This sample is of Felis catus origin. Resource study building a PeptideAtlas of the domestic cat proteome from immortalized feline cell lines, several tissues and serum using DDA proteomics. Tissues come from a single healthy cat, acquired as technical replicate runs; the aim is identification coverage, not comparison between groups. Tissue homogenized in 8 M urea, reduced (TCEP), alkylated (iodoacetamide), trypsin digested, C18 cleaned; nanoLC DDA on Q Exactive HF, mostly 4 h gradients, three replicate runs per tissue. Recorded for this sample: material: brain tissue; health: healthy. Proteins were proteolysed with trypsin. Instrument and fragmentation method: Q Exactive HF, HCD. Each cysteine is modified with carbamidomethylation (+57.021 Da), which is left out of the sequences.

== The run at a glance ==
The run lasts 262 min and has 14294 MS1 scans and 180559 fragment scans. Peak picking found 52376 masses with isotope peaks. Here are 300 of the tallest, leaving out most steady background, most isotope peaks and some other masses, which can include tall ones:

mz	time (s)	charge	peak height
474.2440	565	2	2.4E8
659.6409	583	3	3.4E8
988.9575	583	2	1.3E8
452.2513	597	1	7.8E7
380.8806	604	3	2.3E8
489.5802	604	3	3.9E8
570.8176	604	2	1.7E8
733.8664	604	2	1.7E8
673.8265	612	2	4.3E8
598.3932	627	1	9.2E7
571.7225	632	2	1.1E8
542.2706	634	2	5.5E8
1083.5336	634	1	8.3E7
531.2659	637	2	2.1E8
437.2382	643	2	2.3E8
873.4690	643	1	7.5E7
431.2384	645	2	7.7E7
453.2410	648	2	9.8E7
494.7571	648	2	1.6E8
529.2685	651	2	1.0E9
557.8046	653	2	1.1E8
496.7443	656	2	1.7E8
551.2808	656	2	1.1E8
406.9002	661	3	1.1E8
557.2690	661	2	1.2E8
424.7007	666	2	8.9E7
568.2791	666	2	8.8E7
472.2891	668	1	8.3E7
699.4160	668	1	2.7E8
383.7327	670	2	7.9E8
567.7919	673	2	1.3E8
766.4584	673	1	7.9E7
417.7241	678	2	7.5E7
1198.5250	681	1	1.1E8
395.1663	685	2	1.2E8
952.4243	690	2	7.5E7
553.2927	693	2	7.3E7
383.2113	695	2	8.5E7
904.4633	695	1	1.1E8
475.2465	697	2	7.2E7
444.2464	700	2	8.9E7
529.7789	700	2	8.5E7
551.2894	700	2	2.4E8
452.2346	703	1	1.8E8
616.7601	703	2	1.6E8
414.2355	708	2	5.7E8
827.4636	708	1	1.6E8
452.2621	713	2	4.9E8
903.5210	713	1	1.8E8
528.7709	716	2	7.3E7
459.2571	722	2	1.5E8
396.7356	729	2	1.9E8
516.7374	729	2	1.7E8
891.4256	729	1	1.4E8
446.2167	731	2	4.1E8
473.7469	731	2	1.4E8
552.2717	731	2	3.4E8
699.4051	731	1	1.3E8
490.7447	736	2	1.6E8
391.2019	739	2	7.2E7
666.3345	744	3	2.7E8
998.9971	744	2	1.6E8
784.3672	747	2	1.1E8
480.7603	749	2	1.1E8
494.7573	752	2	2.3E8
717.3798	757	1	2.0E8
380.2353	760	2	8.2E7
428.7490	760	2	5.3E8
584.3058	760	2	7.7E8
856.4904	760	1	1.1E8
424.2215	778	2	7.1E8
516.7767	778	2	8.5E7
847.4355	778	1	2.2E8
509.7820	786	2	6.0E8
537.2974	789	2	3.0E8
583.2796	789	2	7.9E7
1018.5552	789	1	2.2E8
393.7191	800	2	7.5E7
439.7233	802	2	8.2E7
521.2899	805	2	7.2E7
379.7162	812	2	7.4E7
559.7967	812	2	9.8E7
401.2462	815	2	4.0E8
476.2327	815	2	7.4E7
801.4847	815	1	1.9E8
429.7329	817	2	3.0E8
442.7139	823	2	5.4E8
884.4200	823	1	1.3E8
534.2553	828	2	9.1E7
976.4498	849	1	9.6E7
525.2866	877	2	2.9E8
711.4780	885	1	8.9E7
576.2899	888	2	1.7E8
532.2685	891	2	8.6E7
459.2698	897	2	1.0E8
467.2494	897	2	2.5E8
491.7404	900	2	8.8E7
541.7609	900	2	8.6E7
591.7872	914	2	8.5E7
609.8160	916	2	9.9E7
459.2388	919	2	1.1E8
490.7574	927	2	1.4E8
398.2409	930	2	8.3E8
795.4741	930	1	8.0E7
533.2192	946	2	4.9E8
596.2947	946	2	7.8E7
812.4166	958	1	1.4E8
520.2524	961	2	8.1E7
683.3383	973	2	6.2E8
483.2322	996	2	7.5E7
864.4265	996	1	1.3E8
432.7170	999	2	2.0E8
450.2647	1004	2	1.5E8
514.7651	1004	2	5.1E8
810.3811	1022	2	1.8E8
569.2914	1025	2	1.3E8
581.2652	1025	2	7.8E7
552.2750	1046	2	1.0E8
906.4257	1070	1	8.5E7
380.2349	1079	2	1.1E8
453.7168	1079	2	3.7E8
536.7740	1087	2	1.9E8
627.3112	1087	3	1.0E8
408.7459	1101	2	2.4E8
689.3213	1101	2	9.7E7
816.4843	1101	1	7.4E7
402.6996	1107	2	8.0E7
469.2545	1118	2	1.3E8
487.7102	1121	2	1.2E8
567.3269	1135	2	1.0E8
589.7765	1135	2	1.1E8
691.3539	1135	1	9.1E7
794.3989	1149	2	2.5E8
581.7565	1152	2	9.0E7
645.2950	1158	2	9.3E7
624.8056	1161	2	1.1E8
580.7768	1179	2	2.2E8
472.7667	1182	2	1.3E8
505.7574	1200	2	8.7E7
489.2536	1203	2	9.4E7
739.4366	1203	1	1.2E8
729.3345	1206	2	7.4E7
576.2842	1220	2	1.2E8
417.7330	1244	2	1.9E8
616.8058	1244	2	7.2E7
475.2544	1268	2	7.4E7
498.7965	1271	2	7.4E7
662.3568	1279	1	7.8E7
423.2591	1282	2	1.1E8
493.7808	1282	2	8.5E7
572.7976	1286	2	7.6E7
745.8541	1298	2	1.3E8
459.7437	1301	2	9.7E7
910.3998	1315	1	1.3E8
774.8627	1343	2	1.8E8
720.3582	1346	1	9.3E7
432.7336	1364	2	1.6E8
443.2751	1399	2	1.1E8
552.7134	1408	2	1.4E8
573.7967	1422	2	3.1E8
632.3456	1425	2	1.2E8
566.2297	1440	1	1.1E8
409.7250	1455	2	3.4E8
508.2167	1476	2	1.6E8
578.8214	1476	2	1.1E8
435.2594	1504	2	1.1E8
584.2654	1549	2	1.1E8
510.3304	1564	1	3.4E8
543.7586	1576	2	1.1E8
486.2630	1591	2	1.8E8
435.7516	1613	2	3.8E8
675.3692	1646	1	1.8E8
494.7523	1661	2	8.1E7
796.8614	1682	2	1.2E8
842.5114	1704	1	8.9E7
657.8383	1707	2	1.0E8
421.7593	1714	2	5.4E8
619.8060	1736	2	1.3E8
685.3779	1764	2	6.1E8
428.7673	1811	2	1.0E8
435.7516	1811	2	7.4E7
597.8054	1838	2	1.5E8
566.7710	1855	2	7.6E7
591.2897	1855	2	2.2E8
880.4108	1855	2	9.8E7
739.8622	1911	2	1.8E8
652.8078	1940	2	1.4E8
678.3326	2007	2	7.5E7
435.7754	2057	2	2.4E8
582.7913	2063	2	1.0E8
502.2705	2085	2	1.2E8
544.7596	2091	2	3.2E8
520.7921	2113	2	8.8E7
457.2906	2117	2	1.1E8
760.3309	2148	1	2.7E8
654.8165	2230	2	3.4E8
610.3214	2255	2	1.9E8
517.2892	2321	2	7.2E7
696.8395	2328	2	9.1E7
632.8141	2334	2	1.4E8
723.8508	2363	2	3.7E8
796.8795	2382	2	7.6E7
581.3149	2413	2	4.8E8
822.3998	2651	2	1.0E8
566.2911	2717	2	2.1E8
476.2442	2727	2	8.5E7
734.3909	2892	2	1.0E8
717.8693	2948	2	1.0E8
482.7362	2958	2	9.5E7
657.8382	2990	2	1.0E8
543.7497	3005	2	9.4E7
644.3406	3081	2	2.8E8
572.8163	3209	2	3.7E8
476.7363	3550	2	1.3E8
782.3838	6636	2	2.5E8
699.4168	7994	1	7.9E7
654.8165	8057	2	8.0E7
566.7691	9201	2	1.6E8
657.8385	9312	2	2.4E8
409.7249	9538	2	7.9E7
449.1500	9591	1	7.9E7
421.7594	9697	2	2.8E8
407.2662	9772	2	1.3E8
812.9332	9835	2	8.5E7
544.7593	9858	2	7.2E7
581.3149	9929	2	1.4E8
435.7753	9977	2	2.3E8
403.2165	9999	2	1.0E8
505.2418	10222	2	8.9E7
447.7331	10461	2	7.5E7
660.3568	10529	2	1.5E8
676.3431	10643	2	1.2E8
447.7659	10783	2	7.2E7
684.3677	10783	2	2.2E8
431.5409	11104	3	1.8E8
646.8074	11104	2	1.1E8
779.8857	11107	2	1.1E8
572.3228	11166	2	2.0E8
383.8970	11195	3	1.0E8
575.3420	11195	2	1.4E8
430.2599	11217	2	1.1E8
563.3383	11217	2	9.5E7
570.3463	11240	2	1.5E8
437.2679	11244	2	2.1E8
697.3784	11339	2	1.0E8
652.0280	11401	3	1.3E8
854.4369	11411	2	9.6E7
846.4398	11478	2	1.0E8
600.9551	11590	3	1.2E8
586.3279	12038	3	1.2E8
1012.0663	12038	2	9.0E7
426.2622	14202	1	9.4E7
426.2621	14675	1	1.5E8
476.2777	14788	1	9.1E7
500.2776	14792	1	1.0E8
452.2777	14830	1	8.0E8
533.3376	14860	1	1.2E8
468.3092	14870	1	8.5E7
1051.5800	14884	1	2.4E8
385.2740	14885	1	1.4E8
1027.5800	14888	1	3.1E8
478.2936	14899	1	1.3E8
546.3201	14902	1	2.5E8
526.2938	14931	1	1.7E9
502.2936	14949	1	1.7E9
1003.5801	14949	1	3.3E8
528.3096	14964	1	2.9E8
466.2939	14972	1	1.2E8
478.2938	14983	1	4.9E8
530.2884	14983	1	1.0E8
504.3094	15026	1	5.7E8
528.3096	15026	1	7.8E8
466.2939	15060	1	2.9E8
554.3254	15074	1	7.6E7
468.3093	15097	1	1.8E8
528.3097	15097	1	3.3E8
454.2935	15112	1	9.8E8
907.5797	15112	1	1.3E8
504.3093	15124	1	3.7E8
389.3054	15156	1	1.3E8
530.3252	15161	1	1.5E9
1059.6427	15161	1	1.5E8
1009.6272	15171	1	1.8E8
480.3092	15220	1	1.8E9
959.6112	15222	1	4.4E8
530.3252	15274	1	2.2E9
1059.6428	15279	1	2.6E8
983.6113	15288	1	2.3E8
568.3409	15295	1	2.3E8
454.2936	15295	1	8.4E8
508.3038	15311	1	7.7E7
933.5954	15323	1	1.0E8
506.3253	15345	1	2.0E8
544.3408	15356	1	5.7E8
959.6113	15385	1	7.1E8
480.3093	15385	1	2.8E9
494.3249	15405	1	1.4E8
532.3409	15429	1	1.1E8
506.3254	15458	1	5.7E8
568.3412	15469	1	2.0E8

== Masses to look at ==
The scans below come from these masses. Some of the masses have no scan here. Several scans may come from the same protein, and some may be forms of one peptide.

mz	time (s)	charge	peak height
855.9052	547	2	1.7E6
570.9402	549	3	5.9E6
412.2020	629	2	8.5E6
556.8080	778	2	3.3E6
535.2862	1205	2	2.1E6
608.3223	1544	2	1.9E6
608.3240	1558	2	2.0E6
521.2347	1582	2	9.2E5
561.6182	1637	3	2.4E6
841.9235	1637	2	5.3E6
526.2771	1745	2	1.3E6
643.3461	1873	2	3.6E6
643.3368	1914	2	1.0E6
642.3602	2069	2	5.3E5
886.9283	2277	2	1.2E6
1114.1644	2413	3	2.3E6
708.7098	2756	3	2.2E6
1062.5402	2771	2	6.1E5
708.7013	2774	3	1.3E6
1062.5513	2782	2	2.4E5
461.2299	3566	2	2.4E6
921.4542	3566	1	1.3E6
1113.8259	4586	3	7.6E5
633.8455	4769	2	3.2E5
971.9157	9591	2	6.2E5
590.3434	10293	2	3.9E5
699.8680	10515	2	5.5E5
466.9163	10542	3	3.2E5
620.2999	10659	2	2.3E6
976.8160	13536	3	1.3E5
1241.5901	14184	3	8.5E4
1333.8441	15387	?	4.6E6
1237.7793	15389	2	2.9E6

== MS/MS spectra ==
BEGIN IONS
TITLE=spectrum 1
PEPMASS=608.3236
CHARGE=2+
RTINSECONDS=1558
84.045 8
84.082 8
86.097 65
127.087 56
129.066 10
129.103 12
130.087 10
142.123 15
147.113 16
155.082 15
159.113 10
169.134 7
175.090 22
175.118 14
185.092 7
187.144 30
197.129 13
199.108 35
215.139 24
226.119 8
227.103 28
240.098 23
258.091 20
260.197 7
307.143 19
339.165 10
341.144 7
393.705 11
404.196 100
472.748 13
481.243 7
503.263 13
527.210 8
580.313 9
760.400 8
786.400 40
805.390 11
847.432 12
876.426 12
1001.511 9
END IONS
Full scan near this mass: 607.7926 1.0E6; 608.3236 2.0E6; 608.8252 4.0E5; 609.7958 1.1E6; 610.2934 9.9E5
Fragment matches: 84.082 [Imm-K-NH3] | 86.097 [Imm-L/I] | 127.087 [internal-GP-CO] | 129.103 [y1-H2O] | 130.087 [y1-NH3] | 147.113 [y1] | 155.082 [internal-GP] | 185.092 [internal-PS] | 187.144 [a2] | 197.129 [b2-H2O] | 215.139 [b2] | 258.091 [internal-PC] | 307.143 [y2] | 404.196 [y3] | 472.748 [y9++] | 503.263 [y4] | 760.400 [y7] | 847.432 [y8] | 1001.511 [y10]
Proposed peptide: ITGPSGTVVPCK
Match confidence: 99%
Other contenders: none in contention

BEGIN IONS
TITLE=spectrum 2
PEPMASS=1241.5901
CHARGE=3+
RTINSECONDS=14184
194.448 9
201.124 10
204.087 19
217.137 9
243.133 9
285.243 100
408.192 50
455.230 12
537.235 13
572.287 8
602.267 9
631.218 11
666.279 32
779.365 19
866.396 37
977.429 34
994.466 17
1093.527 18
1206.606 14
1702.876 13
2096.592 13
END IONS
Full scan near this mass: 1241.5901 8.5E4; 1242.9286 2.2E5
Fragment matches: 201.124 [b2] | 243.133 [internal-LE] | 408.192 [y3] | 455.230 [b5-H2O] | 537.235 [y4] | 666.279 [y5] | 779.365 [y6] | 866.396 [y7] | 977.429 [y8-NH3] | 994.466 [y8] | 1093.527 [y9] | 1206.606 [y10]
Proposed peptide: LSSANISYLMGNLEEICSFQQMLVQSLEECTK
Match confidence: 90%
Other contenders: none in contention

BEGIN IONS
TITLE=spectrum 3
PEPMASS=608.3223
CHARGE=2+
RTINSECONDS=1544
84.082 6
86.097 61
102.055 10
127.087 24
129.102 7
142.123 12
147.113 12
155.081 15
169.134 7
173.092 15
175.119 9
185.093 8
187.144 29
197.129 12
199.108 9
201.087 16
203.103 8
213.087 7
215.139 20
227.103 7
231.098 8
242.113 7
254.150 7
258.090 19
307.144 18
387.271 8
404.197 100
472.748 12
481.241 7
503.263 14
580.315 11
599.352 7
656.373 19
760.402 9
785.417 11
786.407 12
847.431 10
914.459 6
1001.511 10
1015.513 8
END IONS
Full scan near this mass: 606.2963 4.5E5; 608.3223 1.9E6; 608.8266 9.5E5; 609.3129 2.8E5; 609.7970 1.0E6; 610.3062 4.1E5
The same precursor as scan 1 and at about the same time. Shared peaks include scan 1's y1, y2, y3, y4, y7, y8, y9++ and y10.
Fragment matches: 84.082 [Imm-K-NH3] | 86.097 [Imm-L/I] | 127.087 [internal-GP-CO] | 129.102 [y1-H2O] | 147.113 [y1] | 155.081 [internal-GP] | 185.093 [internal-PS] | 187.144 [a2] | 197.129 [b2-H2O] | 215.139 [b2] | 242.113 [internal-GPS] | 254.150 [b3-H2O] | 258.090 [internal-PC] | 307.144 [y2] | 404.197 [y3] | 472.748 [y9++] | 503.263 [y4] | 760.402 [y7] | 847.431 [y8] | 1001.511 [y10]
Proposed peptide: ITGPSGTVVPCK
Match confidence: 99%
Other contenders: none in contention

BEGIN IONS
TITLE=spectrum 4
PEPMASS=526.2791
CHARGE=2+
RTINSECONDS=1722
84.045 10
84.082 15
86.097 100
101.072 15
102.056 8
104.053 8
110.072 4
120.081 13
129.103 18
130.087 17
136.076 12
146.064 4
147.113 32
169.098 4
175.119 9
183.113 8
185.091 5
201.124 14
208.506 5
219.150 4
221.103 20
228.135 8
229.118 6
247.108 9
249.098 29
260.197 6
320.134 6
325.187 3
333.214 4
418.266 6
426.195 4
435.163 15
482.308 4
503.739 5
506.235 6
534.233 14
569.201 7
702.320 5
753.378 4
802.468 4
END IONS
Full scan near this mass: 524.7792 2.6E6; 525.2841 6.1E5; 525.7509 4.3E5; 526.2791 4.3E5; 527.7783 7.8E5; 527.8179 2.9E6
Fragment matches: 84.082 [Imm-K-NH3] | 86.097 [Imm-L/I] | 129.103 [y1-H2O] | 130.087 [y1-NH3] | 136.076 [Imm-Y] | 147.113 [y1] | 228.135 [b2] | 333.214 [y3] | 702.320 [b7-NH3] | 753.378 [y7]
Proposed peptide: INAADYASVK
Match confidence: 90%
Other contenders: none in contention

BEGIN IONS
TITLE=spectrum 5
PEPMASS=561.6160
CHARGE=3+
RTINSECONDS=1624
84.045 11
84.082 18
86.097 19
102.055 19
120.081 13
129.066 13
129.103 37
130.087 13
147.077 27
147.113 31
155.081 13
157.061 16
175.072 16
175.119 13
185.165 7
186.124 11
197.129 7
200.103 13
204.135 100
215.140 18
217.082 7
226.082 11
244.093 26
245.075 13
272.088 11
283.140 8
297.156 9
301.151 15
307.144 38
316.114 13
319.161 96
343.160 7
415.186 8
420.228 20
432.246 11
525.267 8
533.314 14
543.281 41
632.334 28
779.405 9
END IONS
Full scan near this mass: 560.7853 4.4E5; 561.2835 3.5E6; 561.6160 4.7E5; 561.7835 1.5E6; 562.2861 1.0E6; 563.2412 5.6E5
Fragment matches: 84.045 [Imm-E-H2O] | 84.082 [Imm-K-NH3] | 86.097 [Imm-L/I] | 102.055 [Imm-E] | 129.103 [y1-H2O] | 130.087 [y1-NH3] | 147.113 [y1] | 307.144 [y2] | 420.228 [y3] | 533.314 [y4]
Proposed peptide: QIPTGIYECSLLCK with an M+1 precursor
Match confidence: 90%
Other contenders: none in contention

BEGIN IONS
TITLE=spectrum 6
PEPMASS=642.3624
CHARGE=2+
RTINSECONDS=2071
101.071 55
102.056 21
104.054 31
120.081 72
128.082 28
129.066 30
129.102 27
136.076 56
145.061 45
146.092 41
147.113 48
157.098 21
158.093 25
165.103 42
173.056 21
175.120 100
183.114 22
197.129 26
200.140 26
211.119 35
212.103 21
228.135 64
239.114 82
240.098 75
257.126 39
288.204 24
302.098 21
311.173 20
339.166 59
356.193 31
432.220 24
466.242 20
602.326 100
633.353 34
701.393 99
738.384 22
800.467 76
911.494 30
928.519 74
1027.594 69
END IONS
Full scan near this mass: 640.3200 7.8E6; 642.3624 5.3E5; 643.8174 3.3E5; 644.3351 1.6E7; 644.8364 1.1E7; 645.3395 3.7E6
Fragment matches: 101.071 [a1] | 102.056 [Imm-E] | 129.102 [internal-VG-CO] | 157.098 [internal-VG] | 158.093 [y1-NH3] | 175.120 [y1] | 200.140 [internal-QV-CO] | 228.135 [internal-QV] | 239.114 [b2-H2O] | 240.098 [b2-NH3] | 257.126 [b2] | 339.166 [b3-NH3] | 356.193 [b3] | 432.220 [y3] | 466.242 [b4-H2O] | 602.326 [y5] | 633.353 [parent-H2O++] | 701.393 [y6] | 800.467 [y7] | 911.494 [y8-NH3] | 928.519 [y8] | 1027.594 [y9]
Proposed peptide: QQVQVVGLQER
Match confidence: 99%
Other contenders: none in contention

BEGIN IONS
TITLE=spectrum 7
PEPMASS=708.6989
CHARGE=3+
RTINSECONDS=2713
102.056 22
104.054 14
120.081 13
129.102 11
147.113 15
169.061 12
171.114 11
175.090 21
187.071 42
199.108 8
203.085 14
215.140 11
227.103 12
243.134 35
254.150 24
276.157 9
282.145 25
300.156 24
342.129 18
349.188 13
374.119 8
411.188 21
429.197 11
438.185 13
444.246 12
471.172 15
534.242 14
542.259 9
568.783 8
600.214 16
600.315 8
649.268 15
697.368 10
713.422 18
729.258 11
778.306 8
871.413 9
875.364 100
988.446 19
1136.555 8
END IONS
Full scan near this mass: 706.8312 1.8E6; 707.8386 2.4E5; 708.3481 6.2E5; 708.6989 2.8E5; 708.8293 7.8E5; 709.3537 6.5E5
Fragment matches: 102.056 [Imm-E] | 120.081 [Imm-F] | 129.102 [y1-H2O] | 147.113 [y1] | 276.157 [y2] | 444.246 [y4] | 568.783 [y12++] | 600.315 [b5] | 697.368 [b6] | 871.413 [y9] | 1136.555 [y12]
Proposed peptide: VFQQPPPPPPPAPSGDAPAEK
Match confidence: 90%
Other contenders: none in contention
Likely interfering peptide: EGLELPEDEEEK [z=2] - 187.071 [b2] | 300.156 [b3] | 429.197 [b4] | 534.242 [y4] | 649.268 [y5] | 778.306 [y6] | 875.364 [y7] | 988.446 [y8]

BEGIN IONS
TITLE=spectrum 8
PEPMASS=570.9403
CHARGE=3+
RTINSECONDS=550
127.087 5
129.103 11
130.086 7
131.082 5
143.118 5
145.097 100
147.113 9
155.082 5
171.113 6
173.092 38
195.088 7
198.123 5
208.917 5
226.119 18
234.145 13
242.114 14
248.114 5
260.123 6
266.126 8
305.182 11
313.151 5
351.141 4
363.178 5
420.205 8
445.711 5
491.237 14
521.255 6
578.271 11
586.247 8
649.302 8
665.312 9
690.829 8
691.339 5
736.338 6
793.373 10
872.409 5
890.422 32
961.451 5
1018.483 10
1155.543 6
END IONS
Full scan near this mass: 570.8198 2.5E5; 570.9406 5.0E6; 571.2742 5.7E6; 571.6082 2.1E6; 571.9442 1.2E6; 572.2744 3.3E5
Fragment matches: 129.103 [y1-H2O] | 130.086 [y1-NH3] | 145.097 [a2] | 147.113 [y1] | 155.082 [b2-H2O] | 173.092 [b2] | 195.088 [internal-HG] | 198.123 [internal-PQ-CO] | 226.119 [internal-PQ] | 234.145 [y2] | 242.114 [b3-H2O] | 260.123 [b3] | 266.126 [internal-QH] | 305.182 [y3] | 313.151 [b4-H2O] | 363.178 [internal-PQH] | 420.205 [y4] | 445.711 [y10++] | 491.237 [internal-PQHGA] | 521.255 [y5] | 578.271 [y13++] | 665.312 [y7] | 690.829 [y15++] | 736.338 [y8] | 793.373 [y9] | 872.409 [y10-H2O] | 890.422 [y10] | 961.451 [y11] | 1018.483 [y12] | 1155.543 [y13]
Proposed peptide: TASAPQHGAPGAGSTDASK
Match confidence: 99%
Other contenders: none in contention

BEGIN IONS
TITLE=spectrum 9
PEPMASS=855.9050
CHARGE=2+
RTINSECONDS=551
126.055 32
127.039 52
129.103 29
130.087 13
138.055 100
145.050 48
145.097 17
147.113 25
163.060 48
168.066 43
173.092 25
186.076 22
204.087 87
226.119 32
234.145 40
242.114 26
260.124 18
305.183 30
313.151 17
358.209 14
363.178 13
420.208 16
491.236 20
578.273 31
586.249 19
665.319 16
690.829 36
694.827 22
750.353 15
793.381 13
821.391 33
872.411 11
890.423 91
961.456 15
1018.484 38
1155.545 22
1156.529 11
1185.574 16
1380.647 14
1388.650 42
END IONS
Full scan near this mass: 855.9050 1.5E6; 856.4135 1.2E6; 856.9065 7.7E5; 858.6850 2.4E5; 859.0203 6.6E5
The same neutral mass as scan 8, at another charge and at about the same time. Shared peaks include scan 8's y3, y4, y10, y11, y12, y13, y13++ and y15++.
Fragment matches: 129.103 [y1-H2O] | 130.087 [y1-NH3] | 145.097 [a2] | 147.113 [y1] | 173.092 [b2] | 226.119 [internal-PQ] | 234.145 [y2] | 242.114 [b3-H2O] | 260.124 [b3] | 305.183 [y3] | 313.151 [b4-H2O] | 363.178 [internal-PQH] | 420.208 [y4] | 491.236 [internal-PQHGA] | 578.273 [y13++] | 690.829 [y15++] | 750.353 [b8] | 821.391 [b9] | 872.411 [y10-H2O] | 890.423 [y10] | 961.456 [y11] | 1018.484 [y12] | 1155.545 [y13] | 1380.647 [y15]
Proposed peptide: TASAPQHGAPGAGSTDASK
Match confidence: 99%
Other contenders: none in contention

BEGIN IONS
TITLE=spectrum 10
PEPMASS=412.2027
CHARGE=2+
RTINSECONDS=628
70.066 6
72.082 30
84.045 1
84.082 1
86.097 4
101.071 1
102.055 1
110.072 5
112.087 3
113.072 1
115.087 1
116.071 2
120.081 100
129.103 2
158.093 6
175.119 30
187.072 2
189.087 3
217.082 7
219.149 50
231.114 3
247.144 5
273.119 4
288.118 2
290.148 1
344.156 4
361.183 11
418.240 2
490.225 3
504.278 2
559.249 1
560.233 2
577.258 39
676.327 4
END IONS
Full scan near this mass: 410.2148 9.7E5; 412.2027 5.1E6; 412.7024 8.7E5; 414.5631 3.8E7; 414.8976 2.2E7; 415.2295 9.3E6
Fragment matches: 72.082 [Imm-V] | 84.045 [Imm-E-H2O] | 102.055 [Imm-E] | 112.087 [Imm-R-NH3] | 120.081 [Imm-F] | 158.093 [y1-NH3] | 175.119 [y1] | 187.072 [internal-AD] | 189.087 [internal-SE-CO] | 217.082 [internal-SE] | 219.149 [a2] | 247.144 [b2] | 273.119 [y2-NH3] | 288.118 [internal-SEA] | 290.148 [y2] | 344.156 [y3-NH3] | 361.183 [y3] | 490.225 [y4] | 559.249 [y5-H2O] | 560.233 [y5-NH3] | 577.258 [y5] | 676.327 [y6]
Proposed peptide: FVSEADR
Match confidence: 99%
Other contenders: none in contention

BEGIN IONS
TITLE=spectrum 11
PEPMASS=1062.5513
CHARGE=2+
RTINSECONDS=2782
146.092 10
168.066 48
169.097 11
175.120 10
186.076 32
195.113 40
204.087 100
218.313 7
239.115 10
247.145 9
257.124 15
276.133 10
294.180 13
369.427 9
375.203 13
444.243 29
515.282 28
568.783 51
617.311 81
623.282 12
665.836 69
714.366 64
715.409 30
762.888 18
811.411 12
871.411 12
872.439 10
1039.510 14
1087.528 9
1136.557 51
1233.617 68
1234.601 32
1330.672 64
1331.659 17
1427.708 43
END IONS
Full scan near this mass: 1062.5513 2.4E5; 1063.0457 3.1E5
Same neutral mass as scan 7, in a different charge state. Recurring here: scan 7's y4, y9, y12 and y12++.
Fragment matches: 169.097 [internal-PA] | 195.113 [internal-PP] | 247.145 [b2] | 257.124 [internal-QQ] | 276.133 [internal-FQ] | 375.203 [b3] | 444.243 [y4] | 515.282 [y5] | 568.783 [y12++] | 617.311 [y13++] | 665.836 [y14++] | 714.366 [y15++] | 762.888 [y16++] | 811.411 [y17++] | 871.411 [y9] | 1039.510 [y11] | 1136.557 [y12] | 1233.617 [y13] | 1330.672 [y14] | 1427.708 [y15]
Proposed peptide: VFQQPPPPPPPAPSGDAPAEK
Match confidence: 99%
Other contenders: none in contention

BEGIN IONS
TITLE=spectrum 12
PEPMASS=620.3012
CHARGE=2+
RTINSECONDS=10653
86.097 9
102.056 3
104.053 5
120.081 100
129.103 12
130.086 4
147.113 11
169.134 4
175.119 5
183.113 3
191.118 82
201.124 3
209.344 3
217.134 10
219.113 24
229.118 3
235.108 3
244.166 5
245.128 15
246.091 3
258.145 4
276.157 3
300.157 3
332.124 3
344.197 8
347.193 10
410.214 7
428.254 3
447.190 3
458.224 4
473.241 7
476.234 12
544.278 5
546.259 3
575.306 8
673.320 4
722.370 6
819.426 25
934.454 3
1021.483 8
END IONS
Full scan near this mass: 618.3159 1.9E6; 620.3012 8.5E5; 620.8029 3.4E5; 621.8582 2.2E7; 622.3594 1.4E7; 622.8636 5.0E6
Fragment matches: 102.056 [Imm-E] | 120.081 [Imm-F] | 129.103 [y1-H2O] | 130.086 [y1-NH3] | 147.113 [y1] | 191.118 [a2] | 201.124 [internal-VE-CO] | 217.134 [internal-PF-CO] | 219.113 [b2] | 229.118 [internal-VE] | 235.108 [internal-FS] | 245.128 [internal-PF] | 258.145 [y2-H2O] | 276.157 [y2] | 300.157 [internal-VEA] | 344.197 [internal-PFV] | 347.193 [y3] | 410.214 [y7++] | 447.190 [internal-FSDP] | 458.224 [y4-H2O] | 473.241 [internal-PFVE] | 476.234 [y4] | 544.278 [internal-PFVEA] | 575.306 [y5] | 673.320 [internal-PFVEAE] | 722.370 [y6] | 819.426 [y7] | 934.454 [y8] | 1021.483 [y9]
Proposed peptide: AFSDPFVEAEK
Match confidence: 99%
Other contenders: none in contention

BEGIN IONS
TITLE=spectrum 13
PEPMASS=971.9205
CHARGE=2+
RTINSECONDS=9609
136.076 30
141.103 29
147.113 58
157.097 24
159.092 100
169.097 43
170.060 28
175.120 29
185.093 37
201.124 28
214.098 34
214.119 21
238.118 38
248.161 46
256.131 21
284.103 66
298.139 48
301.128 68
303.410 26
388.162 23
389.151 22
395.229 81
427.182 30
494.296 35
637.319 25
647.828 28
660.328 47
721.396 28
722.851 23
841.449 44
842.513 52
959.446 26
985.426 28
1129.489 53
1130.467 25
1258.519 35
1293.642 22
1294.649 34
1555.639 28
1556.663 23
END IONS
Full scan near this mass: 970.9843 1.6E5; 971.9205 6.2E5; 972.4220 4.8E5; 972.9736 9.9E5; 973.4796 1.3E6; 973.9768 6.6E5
Fragment matches: 141.103 [internal-PA-CO] | 147.113 [y1] | 157.097 [internal-SP-CO] | 159.092 [Imm-W] | 169.097 [internal-PA] | 185.093 [internal-SP] | 238.118 [internal-SPA-H2O] | 248.161 [y2] | 256.131 [internal-SPA] | 284.103 [b2-NH3] | 298.139 [internal-PAE] | 301.128 [b2] | 388.162 [b3] | 389.151 [internal-CEV] | 395.229 [y3] | 427.182 [internal-PAEE] | 494.296 [y4] | 985.426 [y8] | 1129.489 [y10] | 1258.519 [y11] | 1555.639 [y14]
Proposed peptide: WNSPAEEGSSDCEVFTK
Match confidence: 99%
Other contenders: none in contention

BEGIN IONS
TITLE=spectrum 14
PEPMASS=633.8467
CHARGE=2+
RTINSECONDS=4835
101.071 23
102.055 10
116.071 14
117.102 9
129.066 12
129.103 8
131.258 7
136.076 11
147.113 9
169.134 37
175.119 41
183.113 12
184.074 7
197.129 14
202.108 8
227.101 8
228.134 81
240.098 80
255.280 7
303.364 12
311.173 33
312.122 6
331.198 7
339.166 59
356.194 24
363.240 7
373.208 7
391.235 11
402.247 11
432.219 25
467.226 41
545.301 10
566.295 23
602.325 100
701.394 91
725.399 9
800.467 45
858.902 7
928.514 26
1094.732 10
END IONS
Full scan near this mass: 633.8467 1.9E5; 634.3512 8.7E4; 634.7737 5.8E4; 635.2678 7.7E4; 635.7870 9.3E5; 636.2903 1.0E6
Against scan 6, this peptide measures about 17.03 Da lighter. Recurring here: that scan's y1, y3, y5, y6, y7 and y8. Shifted by that mass: that scan's b2 to 240.098, b3 to 339.166.
Fragment matches: 101.071 [Imm-Q] | 102.055 [Imm-E] | 175.119 [y1] | 228.134 [internal-QV] | 240.098 [b2] | 311.173 [a3] | 339.166 [b3] | 356.194 [internal-QVQ] | 432.219 [y3] | 467.226 [b4] | 545.301 [y4] | 566.295 [b5] | 602.325 [y5] | 701.394 [y6] | 800.467 [y7] | 928.514 [y8]
Proposed peptide: [Gln->pyro-Glu]-QQVQVVGLQER
Match confidence: 99%
Other contenders: none in contention

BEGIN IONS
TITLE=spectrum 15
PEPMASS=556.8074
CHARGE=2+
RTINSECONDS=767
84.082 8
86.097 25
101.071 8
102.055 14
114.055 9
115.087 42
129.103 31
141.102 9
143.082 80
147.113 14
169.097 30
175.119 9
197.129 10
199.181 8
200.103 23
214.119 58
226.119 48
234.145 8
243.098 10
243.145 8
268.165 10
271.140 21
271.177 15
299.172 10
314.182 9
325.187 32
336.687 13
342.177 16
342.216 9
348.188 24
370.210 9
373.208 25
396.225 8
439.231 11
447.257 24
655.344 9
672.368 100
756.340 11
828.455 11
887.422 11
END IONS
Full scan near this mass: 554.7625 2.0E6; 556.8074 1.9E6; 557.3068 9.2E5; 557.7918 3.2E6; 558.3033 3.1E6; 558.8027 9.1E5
Fragment matches: 84.082 [Imm-K-NH3] | 101.071 [Imm-Q] | 115.087 [a2] | 129.103 [y1-H2O] | 143.082 [b2] | 147.113 [y1] | 197.129 [internal-VP] | 200.103 [internal-AAG] | 214.119 [b3] | 226.119 [internal-PQ] | 234.145 [y2] | 271.140 [internal-AAAG] | 299.172 [internal-AAGV] | 314.182 [a5] | 325.187 [internal-VPQ] | 336.687 [y6++] | 342.177 [b5] | 348.188 [y3] | 439.231 [internal-PQVN] | 447.257 [y4] | 655.344 [y6-NH3] | 672.368 [y6] | 828.455 [y8]
Proposed peptide: AAAAGVPQVNSK
Match confidence: 99%
Other contenders: none in contention

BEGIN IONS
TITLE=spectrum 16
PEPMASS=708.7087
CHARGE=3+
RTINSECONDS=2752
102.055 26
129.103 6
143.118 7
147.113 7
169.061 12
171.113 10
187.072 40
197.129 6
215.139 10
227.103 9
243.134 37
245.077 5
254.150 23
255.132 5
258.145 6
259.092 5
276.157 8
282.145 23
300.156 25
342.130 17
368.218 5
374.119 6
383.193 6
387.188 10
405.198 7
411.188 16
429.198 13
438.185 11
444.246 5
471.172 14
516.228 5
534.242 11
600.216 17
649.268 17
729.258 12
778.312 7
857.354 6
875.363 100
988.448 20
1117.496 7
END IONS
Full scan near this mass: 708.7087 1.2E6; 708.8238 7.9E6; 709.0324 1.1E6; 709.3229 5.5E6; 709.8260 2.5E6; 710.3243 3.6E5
The same precursor as scan 7. Shared peaks include scan 7's y1, y2 and y4.
Fragment matches: 102.055 [Imm-E] | 129.103 [y1-H2O] | 147.113 [y1] | 258.145 [y5++] | 276.157 [y2] | 444.246 [y4]
Proposed peptide: VFQQPPPPPPPAPSGDAPAEK
Match confidence: 60%
Other contenders: ADLEMQIESLKEELAYLK with an M+1 precursor, 15%
The fragments do not clearly separate these candidates.
Likely interfering peptide: EGLELPEDEEEK [z=2] - 187.072 [b2] | 300.156 [b3] | 405.198 [y3] | 429.198 [b4] | 534.242 [y4] | 649.268 [y5] | 778.312 [y6] | 875.363 [y7] | 988.448 [y8] | 1117.496 [y9]

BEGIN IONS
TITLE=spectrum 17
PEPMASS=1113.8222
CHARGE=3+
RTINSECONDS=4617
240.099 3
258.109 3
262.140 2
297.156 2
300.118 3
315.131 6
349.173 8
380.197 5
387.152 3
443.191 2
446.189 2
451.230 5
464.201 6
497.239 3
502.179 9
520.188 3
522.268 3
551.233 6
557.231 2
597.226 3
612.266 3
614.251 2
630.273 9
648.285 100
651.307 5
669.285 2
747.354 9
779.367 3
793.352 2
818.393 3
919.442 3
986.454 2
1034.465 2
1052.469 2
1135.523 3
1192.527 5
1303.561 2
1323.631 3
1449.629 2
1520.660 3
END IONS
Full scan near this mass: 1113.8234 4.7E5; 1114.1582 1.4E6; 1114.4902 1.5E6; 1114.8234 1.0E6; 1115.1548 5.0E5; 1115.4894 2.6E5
Fragment matches: 240.099 [internal-EQ-H2O] | 258.109 [internal-EQ] | 262.140 [y2] | 297.156 [internal-PQA] | 300.118 [internal-DSP] | 315.131 [b3] | 349.173 [y3] | 380.197 [internal-PGPQ] | 387.152 [internal-PSDS] | 443.191 [b4] | 446.189 [y4-H2O] | 451.230 [internal-PGPQA] | 464.201 [y4] | 497.239 [internal-PVDGQ] | 502.179 [internal-PSDSD] | 522.268 [internal-PGPQAA] | 551.233 [y5] | 557.231 [b5] | 597.226 [b6-NH3] | 614.251 [b6] | 630.273 [y6-H2O] | 648.285 [y6] | 747.354 [y7] | 793.352 [b8-NH3] | 818.393 [y8] | 919.442 [y9] | 1034.465 [y10] | 1135.523 [y11] | 1192.527 [y12] | 1303.561 [y13-NH3] | 1449.629 [y14] | 1520.660 [y15]
Proposed peptide: NAEQNGPVDGQGDSPGPQAAEQGTDTAVPSDSDK
Match confidence: 99%
Other contenders: none in contention

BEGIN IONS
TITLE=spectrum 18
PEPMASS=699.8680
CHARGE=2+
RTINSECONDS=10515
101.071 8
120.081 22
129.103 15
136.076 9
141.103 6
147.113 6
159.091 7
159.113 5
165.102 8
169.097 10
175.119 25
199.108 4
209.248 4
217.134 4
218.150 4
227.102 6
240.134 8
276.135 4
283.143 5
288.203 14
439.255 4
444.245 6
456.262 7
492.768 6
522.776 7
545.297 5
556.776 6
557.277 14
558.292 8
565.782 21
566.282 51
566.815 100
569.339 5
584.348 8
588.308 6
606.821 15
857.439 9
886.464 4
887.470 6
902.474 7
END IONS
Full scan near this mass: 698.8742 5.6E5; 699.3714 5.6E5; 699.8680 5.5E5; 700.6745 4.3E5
Fragment matches: 159.113 [a2] | 169.097 [b2-H2O] | 175.119 [y1] | 522.776 [y11++] | 558.292 [y12++] | 606.821 [y13++] | 902.474 [y9]
Proposed peptide: SVPAAAGGDKEAVAR
Match confidence: 90%
Other contenders: none in contention

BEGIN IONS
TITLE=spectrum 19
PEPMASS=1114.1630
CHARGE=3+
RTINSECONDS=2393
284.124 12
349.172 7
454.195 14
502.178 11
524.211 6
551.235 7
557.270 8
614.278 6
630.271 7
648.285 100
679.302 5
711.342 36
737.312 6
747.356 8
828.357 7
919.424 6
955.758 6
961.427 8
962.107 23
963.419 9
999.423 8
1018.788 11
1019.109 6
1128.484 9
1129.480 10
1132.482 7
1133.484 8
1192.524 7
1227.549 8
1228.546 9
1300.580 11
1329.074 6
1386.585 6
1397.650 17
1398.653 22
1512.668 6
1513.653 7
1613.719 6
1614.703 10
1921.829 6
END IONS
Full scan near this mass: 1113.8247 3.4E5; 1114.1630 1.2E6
Fragment matches: 349.172 [y3] | 502.178 [internal-PSDSD] | 551.235 [y5] | 630.271 [y6-H2O] | 648.285 [y6] | 747.356 [y7] | 919.424 [y9] | 1192.524 [y12]
Proposed peptide: NAEQNGPVDGQGDSPGPQAAEQGTDTAVPSDSDK with an M+1 precursor
Match confidence: 25%
Other contenders: NAEQN[Deamidated]GPVDGQGDSPGPQAAEQGTDTAVPSDSDK, 25%

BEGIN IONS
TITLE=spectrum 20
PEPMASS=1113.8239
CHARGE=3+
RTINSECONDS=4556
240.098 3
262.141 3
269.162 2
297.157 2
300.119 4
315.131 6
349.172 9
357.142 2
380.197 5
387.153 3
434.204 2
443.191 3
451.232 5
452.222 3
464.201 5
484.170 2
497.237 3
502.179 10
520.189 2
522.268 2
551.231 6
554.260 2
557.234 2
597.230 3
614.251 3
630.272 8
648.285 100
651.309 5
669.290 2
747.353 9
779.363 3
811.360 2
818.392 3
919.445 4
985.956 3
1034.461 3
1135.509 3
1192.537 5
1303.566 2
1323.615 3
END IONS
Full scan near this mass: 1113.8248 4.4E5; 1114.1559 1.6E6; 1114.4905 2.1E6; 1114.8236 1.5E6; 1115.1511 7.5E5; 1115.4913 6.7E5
Same precursor as scan 17. Shared peaks include that scan's y5, y6, y7, y8, y9, y10, y11 and y12.
Fragment matches: 262.141 [y2] | 297.157 [internal-PQA] | 300.119 [internal-DSP] | 315.131 [b3] | 349.172 [y3] | 357.142 [internal-GDSP] | 380.197 [internal-PGPQ] | 387.153 [internal-PSDS] | 443.191 [b4] | 451.232 [internal-PGPQA] | 464.201 [y4] | 497.237 [internal-PVDGQ] | 502.179 [internal-PSDSD] | 522.268 [internal-PGPQAA] | 551.231 [y5] | 554.260 [internal-PVDGQG] | 557.234 [b5] | 597.230 [b6-NH3] | 614.251 [b6] | 630.272 [y6-H2O] | 648.285 [y6] | 747.353 [y7] | 818.392 [y8] | 919.445 [y9] | 985.956 [y20++] | 1034.461 [y10] | 1135.509 [y11] | 1192.537 [y12] | 1303.566 [y13-NH3]
Proposed peptide: NAEQNGPVDGQGDSPGPQAAEQGTDTAVPSDSDK
Match confidence: 90%
Other contenders: none in contention

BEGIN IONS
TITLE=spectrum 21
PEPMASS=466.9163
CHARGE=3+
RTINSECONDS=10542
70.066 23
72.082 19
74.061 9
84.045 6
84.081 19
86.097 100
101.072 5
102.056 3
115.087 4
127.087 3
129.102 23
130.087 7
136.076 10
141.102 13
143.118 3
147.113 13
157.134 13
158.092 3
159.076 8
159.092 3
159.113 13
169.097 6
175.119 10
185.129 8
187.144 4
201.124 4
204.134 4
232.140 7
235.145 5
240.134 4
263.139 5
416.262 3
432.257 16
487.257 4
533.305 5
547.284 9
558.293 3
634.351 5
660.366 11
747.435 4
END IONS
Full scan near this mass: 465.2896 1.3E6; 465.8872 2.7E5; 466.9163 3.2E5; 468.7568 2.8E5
Fragment matches: 70.066 [Imm-P] | 72.082 [Imm-V] | 84.045 [Imm-E-H2O] | 84.081 [Imm-K-NH3] | 102.056 [Imm-E] | 158.092 [y1-NH3] | 159.113 [a2] | 169.097 [b2-H2O] | 175.119 [y1] | 240.134 [internal-PAA] | 416.262 [y4] | 487.257 [y10++] | 558.293 [y12++]
Proposed peptide: SVPAAAGGDKEAVAR
Match confidence: 90%
Other contenders: none in contention

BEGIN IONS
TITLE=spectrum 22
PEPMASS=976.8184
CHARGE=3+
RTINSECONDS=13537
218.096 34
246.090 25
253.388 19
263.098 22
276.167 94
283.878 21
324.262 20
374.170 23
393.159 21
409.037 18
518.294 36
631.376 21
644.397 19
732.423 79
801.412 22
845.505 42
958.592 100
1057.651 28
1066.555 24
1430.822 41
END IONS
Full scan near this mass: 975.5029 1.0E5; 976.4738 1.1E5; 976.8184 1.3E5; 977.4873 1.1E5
Fragment matches: 218.096 [a2] | 246.090 [b2] | 276.167 [y2] | 393.159 [b3] | 518.294 [y4] | 631.376 [y5] | 732.423 [y6] | 845.505 [y7] | 958.592 [y8] | 1057.651 [y9] | 1430.822 [y13]
Proposed peptide: NMFDGDQTESCLVSGTQVLLTLLETR with an M+1 precursor
Match confidence: 85%
Other contenders: none in contention

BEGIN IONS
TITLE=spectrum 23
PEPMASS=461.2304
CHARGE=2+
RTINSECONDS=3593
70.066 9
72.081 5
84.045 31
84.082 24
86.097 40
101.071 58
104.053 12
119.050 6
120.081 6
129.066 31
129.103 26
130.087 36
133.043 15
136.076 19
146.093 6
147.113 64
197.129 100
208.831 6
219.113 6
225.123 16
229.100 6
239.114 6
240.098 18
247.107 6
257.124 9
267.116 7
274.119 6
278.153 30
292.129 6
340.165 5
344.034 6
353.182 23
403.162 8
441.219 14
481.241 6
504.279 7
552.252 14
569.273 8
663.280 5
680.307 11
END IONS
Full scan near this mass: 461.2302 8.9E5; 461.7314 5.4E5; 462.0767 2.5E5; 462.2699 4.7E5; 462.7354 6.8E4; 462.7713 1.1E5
Fragment matches: 84.045 [a1] | 84.082 [Imm-K-NH3] | 86.097 [Imm-L/I] | 101.071 [Imm-Q] | 104.053 [Imm-M] | 129.103 [y1-H2O] | 130.087 [y1-NH3] | 136.076 [Imm-Y] | 147.113 [y1] | 197.129 [a2] | 225.123 [b2] | 257.124 [internal-QQ] | 278.153 [y2] | 292.129 [internal-QY] | 353.182 [b3] | 441.219 [y3] | 481.241 [b4] | 552.252 [y4-NH3] | 569.273 [y4] | 680.307 [y5-NH3]
Proposed peptide: [Gln->pyro-Glu]-QIQQYMK
Match confidence: 99%
Other contenders: none in contention

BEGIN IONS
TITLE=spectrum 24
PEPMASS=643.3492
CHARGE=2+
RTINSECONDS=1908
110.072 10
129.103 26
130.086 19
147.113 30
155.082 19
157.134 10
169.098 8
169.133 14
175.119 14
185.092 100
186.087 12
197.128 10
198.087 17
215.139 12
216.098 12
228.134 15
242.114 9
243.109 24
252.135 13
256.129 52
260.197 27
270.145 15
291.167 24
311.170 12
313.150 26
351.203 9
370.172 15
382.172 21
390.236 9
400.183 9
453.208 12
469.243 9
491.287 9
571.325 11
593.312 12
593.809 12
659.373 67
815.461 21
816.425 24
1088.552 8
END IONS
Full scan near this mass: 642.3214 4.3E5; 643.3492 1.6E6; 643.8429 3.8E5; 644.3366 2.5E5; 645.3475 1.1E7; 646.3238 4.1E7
Fragment matches: 129.103 [y1-H2O] | 130.086 [y1-NH3] | 147.113 [y1] | 169.098 [internal-PA] | 169.133 [internal-VP-CO] | 185.092 [b2] | 197.128 [internal-VP] | 198.087 [internal-AGS-H2O] | 216.098 [internal-AGS] | 228.134 [a3] | 252.135 [internal-PAT-H2O] | 256.129 [b3] | 270.145 [internal-PAT] | 291.167 [y3] | 313.150 [b4] | 382.172 [b5-H2O] | 390.236 [y4] | 400.183 [b5] | 453.208 [b6-H2O] | 491.287 [y5] | 659.373 [y7] | 815.461 [y9]
Proposed peptide: [Acetyl]-AAAGSAGVPATVSGK
Match confidence: 99%
Other contenders: none in contention

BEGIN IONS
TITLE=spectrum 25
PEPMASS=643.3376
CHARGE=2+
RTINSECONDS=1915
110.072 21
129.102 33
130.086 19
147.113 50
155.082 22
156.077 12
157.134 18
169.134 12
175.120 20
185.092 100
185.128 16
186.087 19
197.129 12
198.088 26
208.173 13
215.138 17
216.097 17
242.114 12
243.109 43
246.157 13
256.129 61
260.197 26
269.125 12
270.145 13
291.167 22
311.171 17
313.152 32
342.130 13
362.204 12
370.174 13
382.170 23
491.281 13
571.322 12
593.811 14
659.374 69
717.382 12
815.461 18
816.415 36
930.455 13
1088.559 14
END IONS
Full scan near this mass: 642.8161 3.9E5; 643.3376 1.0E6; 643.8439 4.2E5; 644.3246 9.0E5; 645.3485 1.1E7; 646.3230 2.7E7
Same precursor as scan 24 and at about the same time. The peaks in common include scan 24's b2, b3, b4, y1, y3, y5, y7 and y9.
Fragment matches: 129.102 [y1-H2O] | 130.086 [y1-NH3] | 147.113 [y1] | 169.134 [internal-VP-CO] | 185.092 [b2] | 197.129 [internal-VP] | 198.088 [internal-AGS-H2O] | 216.097 [internal-AGS] | 256.129 [b3] | 270.145 [internal-PAT] | 291.167 [y3] | 313.152 [b4] | 382.170 [b5-H2O] | 491.281 [y5] | 659.374 [y7] | 815.461 [y9]
Proposed peptide: [Acetyl]-AAAGSAGVPATVSGK
Match confidence: 99%
Other contenders: none in contention

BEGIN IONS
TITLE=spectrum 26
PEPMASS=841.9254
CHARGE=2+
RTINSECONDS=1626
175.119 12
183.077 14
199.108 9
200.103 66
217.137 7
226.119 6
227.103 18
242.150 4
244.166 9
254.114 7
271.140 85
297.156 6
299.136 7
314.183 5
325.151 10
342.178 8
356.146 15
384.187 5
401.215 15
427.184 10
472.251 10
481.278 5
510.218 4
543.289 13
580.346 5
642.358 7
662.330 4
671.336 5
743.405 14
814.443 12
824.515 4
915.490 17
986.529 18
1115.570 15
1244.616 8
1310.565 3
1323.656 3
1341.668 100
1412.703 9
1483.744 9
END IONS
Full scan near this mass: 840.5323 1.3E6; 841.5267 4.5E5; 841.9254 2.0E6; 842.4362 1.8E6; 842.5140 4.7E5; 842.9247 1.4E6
Fragment matches: 175.119 [y1] | 183.077 [b2-NH3] | 199.108 [internal-PE-CO] | 200.103 [b2] | 227.103 [internal-PE] | 242.150 [internal-VAA] | 254.114 [b3-NH3] | 271.140 [b3] | 314.183 [a4] | 325.151 [b4-NH3] | 342.178 [b4] | 356.146 [internal-PEE] | 384.187 [y3-NH3] | 401.215 [y3] | 427.184 [internal-APEE] | 472.251 [y4] | 543.289 [y5] | 642.358 [y6] | 662.330 [y13-H2O++] | 671.336 [y13++] | 743.405 [y7] | 814.443 [y8] | 915.490 [y9] | 986.529 [y10] | 1115.570 [y11] | 1244.616 [y12] | 1323.656 [y13-H2O] | 1341.668 [y13] | 1412.703 [y14] | 1483.744 [y15]
Proposed peptide: AQAAPEEATATVAAPER
Match confidence: 99%
Other contenders: none in contention

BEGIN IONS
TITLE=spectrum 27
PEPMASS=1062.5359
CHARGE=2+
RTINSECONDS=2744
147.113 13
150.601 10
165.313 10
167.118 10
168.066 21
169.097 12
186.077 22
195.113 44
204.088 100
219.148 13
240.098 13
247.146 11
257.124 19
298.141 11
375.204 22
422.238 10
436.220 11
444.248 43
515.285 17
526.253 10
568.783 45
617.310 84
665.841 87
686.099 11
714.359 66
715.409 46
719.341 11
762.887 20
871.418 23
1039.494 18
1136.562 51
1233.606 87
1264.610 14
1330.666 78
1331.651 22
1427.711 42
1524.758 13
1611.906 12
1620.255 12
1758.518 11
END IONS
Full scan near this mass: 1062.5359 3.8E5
The same neutral mass as scan 7, at another charge. Recurring here: scan 7's y1, y4, y9, y12 and y12++.
Fragment matches: 147.113 [y1] | 167.118 [internal-PP-CO] | 169.097 [internal-PA] | 195.113 [internal-PP] | 219.148 [a2] | 247.146 [b2] | 257.124 [internal-QQ] | 298.141 [internal-PAE] | 375.204 [b3] | 444.248 [y4] | 515.285 [y5] | 568.783 [y12++] | 617.310 [y13++] | 665.841 [y14++] | 714.359 [y15++] | 762.887 [y16++] | 871.418 [y9] | 1039.494 [y11] | 1136.562 [y12] | 1233.606 [y13] | 1330.666 [y14] | 1427.711 [y15] | 1524.758 [y16]
Proposed peptide: VFQQPPPPPPPAPSGDAPAEK
Match confidence: 99%
Other contenders: none in contention

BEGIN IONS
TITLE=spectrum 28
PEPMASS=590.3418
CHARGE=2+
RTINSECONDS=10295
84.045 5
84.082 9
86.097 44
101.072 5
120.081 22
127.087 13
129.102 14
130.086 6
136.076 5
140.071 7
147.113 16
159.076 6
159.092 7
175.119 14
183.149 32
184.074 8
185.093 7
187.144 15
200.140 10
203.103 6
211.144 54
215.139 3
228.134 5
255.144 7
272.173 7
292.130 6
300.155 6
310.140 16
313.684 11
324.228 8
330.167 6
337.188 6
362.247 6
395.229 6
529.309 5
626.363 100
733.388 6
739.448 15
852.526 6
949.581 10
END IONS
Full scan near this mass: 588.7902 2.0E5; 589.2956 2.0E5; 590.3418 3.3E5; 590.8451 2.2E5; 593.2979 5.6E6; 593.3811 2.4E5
Fragment matches: 84.045 [Imm-E-H2O] | 86.097 [Imm-L/I] | 159.076 [internal-AS] | 175.119 [y1] | 183.149 [internal-PL-CO] | 203.103 [a2] | 211.144 [internal-PL] | 255.144 [y2-NH3] | 272.173 [y2] | 300.155 [a3] | 310.140 [b3-H2O] | 313.684 [y6++] | 324.228 [internal-PLL] | 529.309 [y5] | 626.363 [y6] | 739.448 [y7] | 852.526 [y8] | 949.581 [y9]
Proposed peptide: ETPLLPASVPR
Match confidence: 99%
Other contenders: none in contention

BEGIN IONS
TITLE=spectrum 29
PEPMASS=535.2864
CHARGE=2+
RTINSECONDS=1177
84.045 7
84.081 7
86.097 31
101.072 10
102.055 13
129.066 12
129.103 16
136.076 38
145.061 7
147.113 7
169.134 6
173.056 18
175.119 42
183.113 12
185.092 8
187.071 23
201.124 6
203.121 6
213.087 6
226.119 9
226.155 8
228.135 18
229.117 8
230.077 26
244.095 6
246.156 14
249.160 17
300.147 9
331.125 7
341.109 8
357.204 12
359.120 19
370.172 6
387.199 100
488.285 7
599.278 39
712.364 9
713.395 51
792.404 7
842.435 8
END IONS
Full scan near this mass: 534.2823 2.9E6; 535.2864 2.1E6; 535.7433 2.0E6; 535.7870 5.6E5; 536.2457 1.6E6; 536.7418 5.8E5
Fragment matches: 84.045 [Imm-E-H2O] | 86.097 [Imm-L/I] | 101.072 [a2] | 102.055 [Imm-E] | 129.066 [b2] | 175.119 [y1] | 228.135 [b3] | 246.156 [y2] | 357.204 [y6++] | 488.285 [y4] | 713.395 [y6] | 842.435 [y7]
Proposed peptide: GAVEPQLEAR
Match confidence: 99%
Other contenders: none in contention
Likely interfering peptide: DGGELPDPDR [z=2] - 173.056 [b2] | 230.077 [b3] | 359.120 [b4] | 387.199 [y3] | 599.278 [y5] | 712.364 [y6]

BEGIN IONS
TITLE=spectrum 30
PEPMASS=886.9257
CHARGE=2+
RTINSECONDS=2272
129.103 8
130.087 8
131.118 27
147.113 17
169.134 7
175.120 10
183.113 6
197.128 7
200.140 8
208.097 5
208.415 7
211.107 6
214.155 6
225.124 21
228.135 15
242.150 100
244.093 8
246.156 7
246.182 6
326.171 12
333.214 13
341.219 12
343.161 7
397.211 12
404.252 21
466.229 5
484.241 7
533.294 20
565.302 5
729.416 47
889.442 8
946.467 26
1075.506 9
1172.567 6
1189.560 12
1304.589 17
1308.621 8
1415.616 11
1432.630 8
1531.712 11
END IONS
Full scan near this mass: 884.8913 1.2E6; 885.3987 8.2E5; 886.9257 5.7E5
Fragment matches: 129.103 [y1-H2O] | 130.087 [y1-NH3] | 147.113 [y1] | 169.134 [internal-PV-CO] | 197.128 [internal-PV] | 200.140 [internal-QV-CO] | 214.155 [a2] | 225.124 [b2-NH3] | 228.135 [internal-QV] | 242.150 [b2] | 244.093 [internal-QD] | 246.182 [y2] | 326.171 [internal-PVE] | 333.214 [y3] | 341.219 [b3] | 343.161 [internal-VQD] | 397.211 [internal-PVEA] | 404.252 [y4] | 484.241 [internal-PVEAS] | 533.294 [y5] | 729.416 [y7] | 889.442 [y8] | 946.467 [y9] | 1075.506 [y10] | 1189.560 [y11] | 1304.589 [y12] | 1415.616 [y13-NH3] | 1432.630 [y13] | 1531.712 [y14]
Proposed peptide: IQVQDNEGCPVEASVK
Match confidence: 99%
Other contenders: none in contention

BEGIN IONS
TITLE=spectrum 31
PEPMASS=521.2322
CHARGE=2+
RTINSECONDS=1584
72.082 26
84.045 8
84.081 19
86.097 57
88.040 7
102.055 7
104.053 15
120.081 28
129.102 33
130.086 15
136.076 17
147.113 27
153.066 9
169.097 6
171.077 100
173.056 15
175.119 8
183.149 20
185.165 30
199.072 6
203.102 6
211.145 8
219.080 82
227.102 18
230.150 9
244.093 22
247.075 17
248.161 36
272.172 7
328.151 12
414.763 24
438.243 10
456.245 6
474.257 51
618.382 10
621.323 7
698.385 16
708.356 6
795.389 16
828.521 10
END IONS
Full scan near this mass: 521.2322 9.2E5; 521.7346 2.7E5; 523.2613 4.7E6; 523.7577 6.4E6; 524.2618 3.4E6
Fragment matches: 84.045 [Imm-E-H2O] | 84.081 [Imm-K-NH3] | 88.040 [a1] | 102.055 [Imm-E] | 104.053 [Imm-M] | 120.081 [Imm-F] | 129.102 [y1-H2O] | 130.086 [y1-NH3] | 147.113 [y1] | 219.080 [a2] | 230.150 [y2-H2O] | 247.075 [b2] | 248.161 [y2] | 328.151 [internal-PET] | 456.245 [y4-H2O] | 474.257 [y4] | 621.323 [y5] | 708.356 [y6] | 795.389 [y7]
Proposed peptide: DMSSFPETK
Match confidence: 99%
Other contenders: none in contention

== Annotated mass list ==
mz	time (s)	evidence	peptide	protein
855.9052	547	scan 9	TASAPQHGAPGAGSTDASK	FLNA
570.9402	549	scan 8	TASAPQHGAPGAGSTDASK	FLNA
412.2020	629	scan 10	FVSEADR	HSPA4
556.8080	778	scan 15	AAAAGVPQVNSK	PPP1R9B
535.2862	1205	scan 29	GAVEPQLEAR	FLNA
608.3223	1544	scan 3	ITGPSGTVVPCK	FLNA
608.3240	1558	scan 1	ITGPSGTVVPCK	FLNA
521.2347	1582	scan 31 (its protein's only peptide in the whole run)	DMSSFPETK	PLCG1 (rests on one peptide)
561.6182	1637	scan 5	QIPTGIYECSLLCK with an M+1 precursor	-
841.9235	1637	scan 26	AQAAPEEATATVAAPER	PPP1R9B
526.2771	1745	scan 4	INAADYASVK	ABHD14B
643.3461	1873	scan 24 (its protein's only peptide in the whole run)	[Acetyl]-AAAGSAGVPATVSGK	RANBP6 (rests on one peptide)
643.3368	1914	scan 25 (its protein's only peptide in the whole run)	[Acetyl]-AAAGSAGVPATVSGK	RANBP6 (rests on one peptide)
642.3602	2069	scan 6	QQVQVVGLQER	KIF2A
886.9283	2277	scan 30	IQVQDNEGCPVEASVK	FLNA
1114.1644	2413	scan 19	NAEQNGPVDGQGDSPGPQAAEQGTDTAVPSDSDK with an M+1 precursor (only a guess)	HSPA4, if the peptide is right
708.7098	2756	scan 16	VFQQPPPPPPPAPSGDAPAEK (uncertain)	PPP1R9B, if the peptide is right
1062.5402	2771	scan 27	VFQQPPPPPPPAPSGDAPAEK	PPP1R9B
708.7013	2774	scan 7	VFQQPPPPPPPAPSGDAPAEK	PPP1R9B
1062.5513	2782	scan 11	VFQQPPPPPPPAPSGDAPAEK	PPP1R9B
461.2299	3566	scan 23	[Gln->pyro-Glu]-QIQQYMK	HSPA4
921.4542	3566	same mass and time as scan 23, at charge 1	[Gln->pyro-Glu]-QIQQYMK	HSPA4
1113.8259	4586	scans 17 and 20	NAEQNGPVDGQGDSPGPQAAEQGTDTAVPSDSDK	HSPA4
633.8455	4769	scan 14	[Gln->pyro-Glu]-QQVQVVGLQER	KIF2A
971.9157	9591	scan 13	WNSPAEEGSSDCEVFTK	HSPA4
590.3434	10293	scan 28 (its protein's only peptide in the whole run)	ETPLLPASVPR	PPP6R2 (rests on one peptide)
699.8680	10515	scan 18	SVPAAAGGDKEAVAR	PPP1R9B
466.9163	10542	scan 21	SVPAAAGGDKEAVAR	PPP1R9B
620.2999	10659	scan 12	AFSDPFVEAEK	HSPA4
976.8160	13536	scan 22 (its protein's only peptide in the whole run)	NMFDGDQTESCLVSGTQVLLTLLETR with an M+1 precursor	PPP6R2 (rests on one peptide)
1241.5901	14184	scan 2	LSSANISYLMGNLEEICSFQQMLVQSLEECTK	ARHGEF7
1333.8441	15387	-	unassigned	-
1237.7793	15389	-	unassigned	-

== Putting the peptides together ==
- Scans 1, 3, 8, 9, 29 and 30: 4 peptides of Calponin-homology (CH) domain-containing protein (FLNA, A0ABI7VSR4). These scans cover residues 428-437, 709-724, 1008-1019 and 2541-2559 of its 2647 residues.
- Scans 7, 11, 15, 18, 21, 26 and 27: 4 peptides of PDZ domain-containing protein (PPP1R9B, A0ABI7YZX7). These scans cover residues 154-168, 233-244, 252-272 and 352-368 of its 821 residues. Scan 16 may belong here too.
- Scans 10, 12, 13, 17, 20 and 23: 5 peptides of Heat shock 70 kDa protein 4 (HSPA4, A0ABI7ZTF3). These scans cover residues 74-84, 424-440, 657-663, 723-729 and 817-850 of its 858 residues. Scan 19 may belong here too.
- Scans 22 and 28: 2 peptides of Protein phosphatase 6 regulatory subunit 2 (PPP6R2, A0ABI7YB02). These scans cover residues 254-279 and 836-846 of its 949 residues.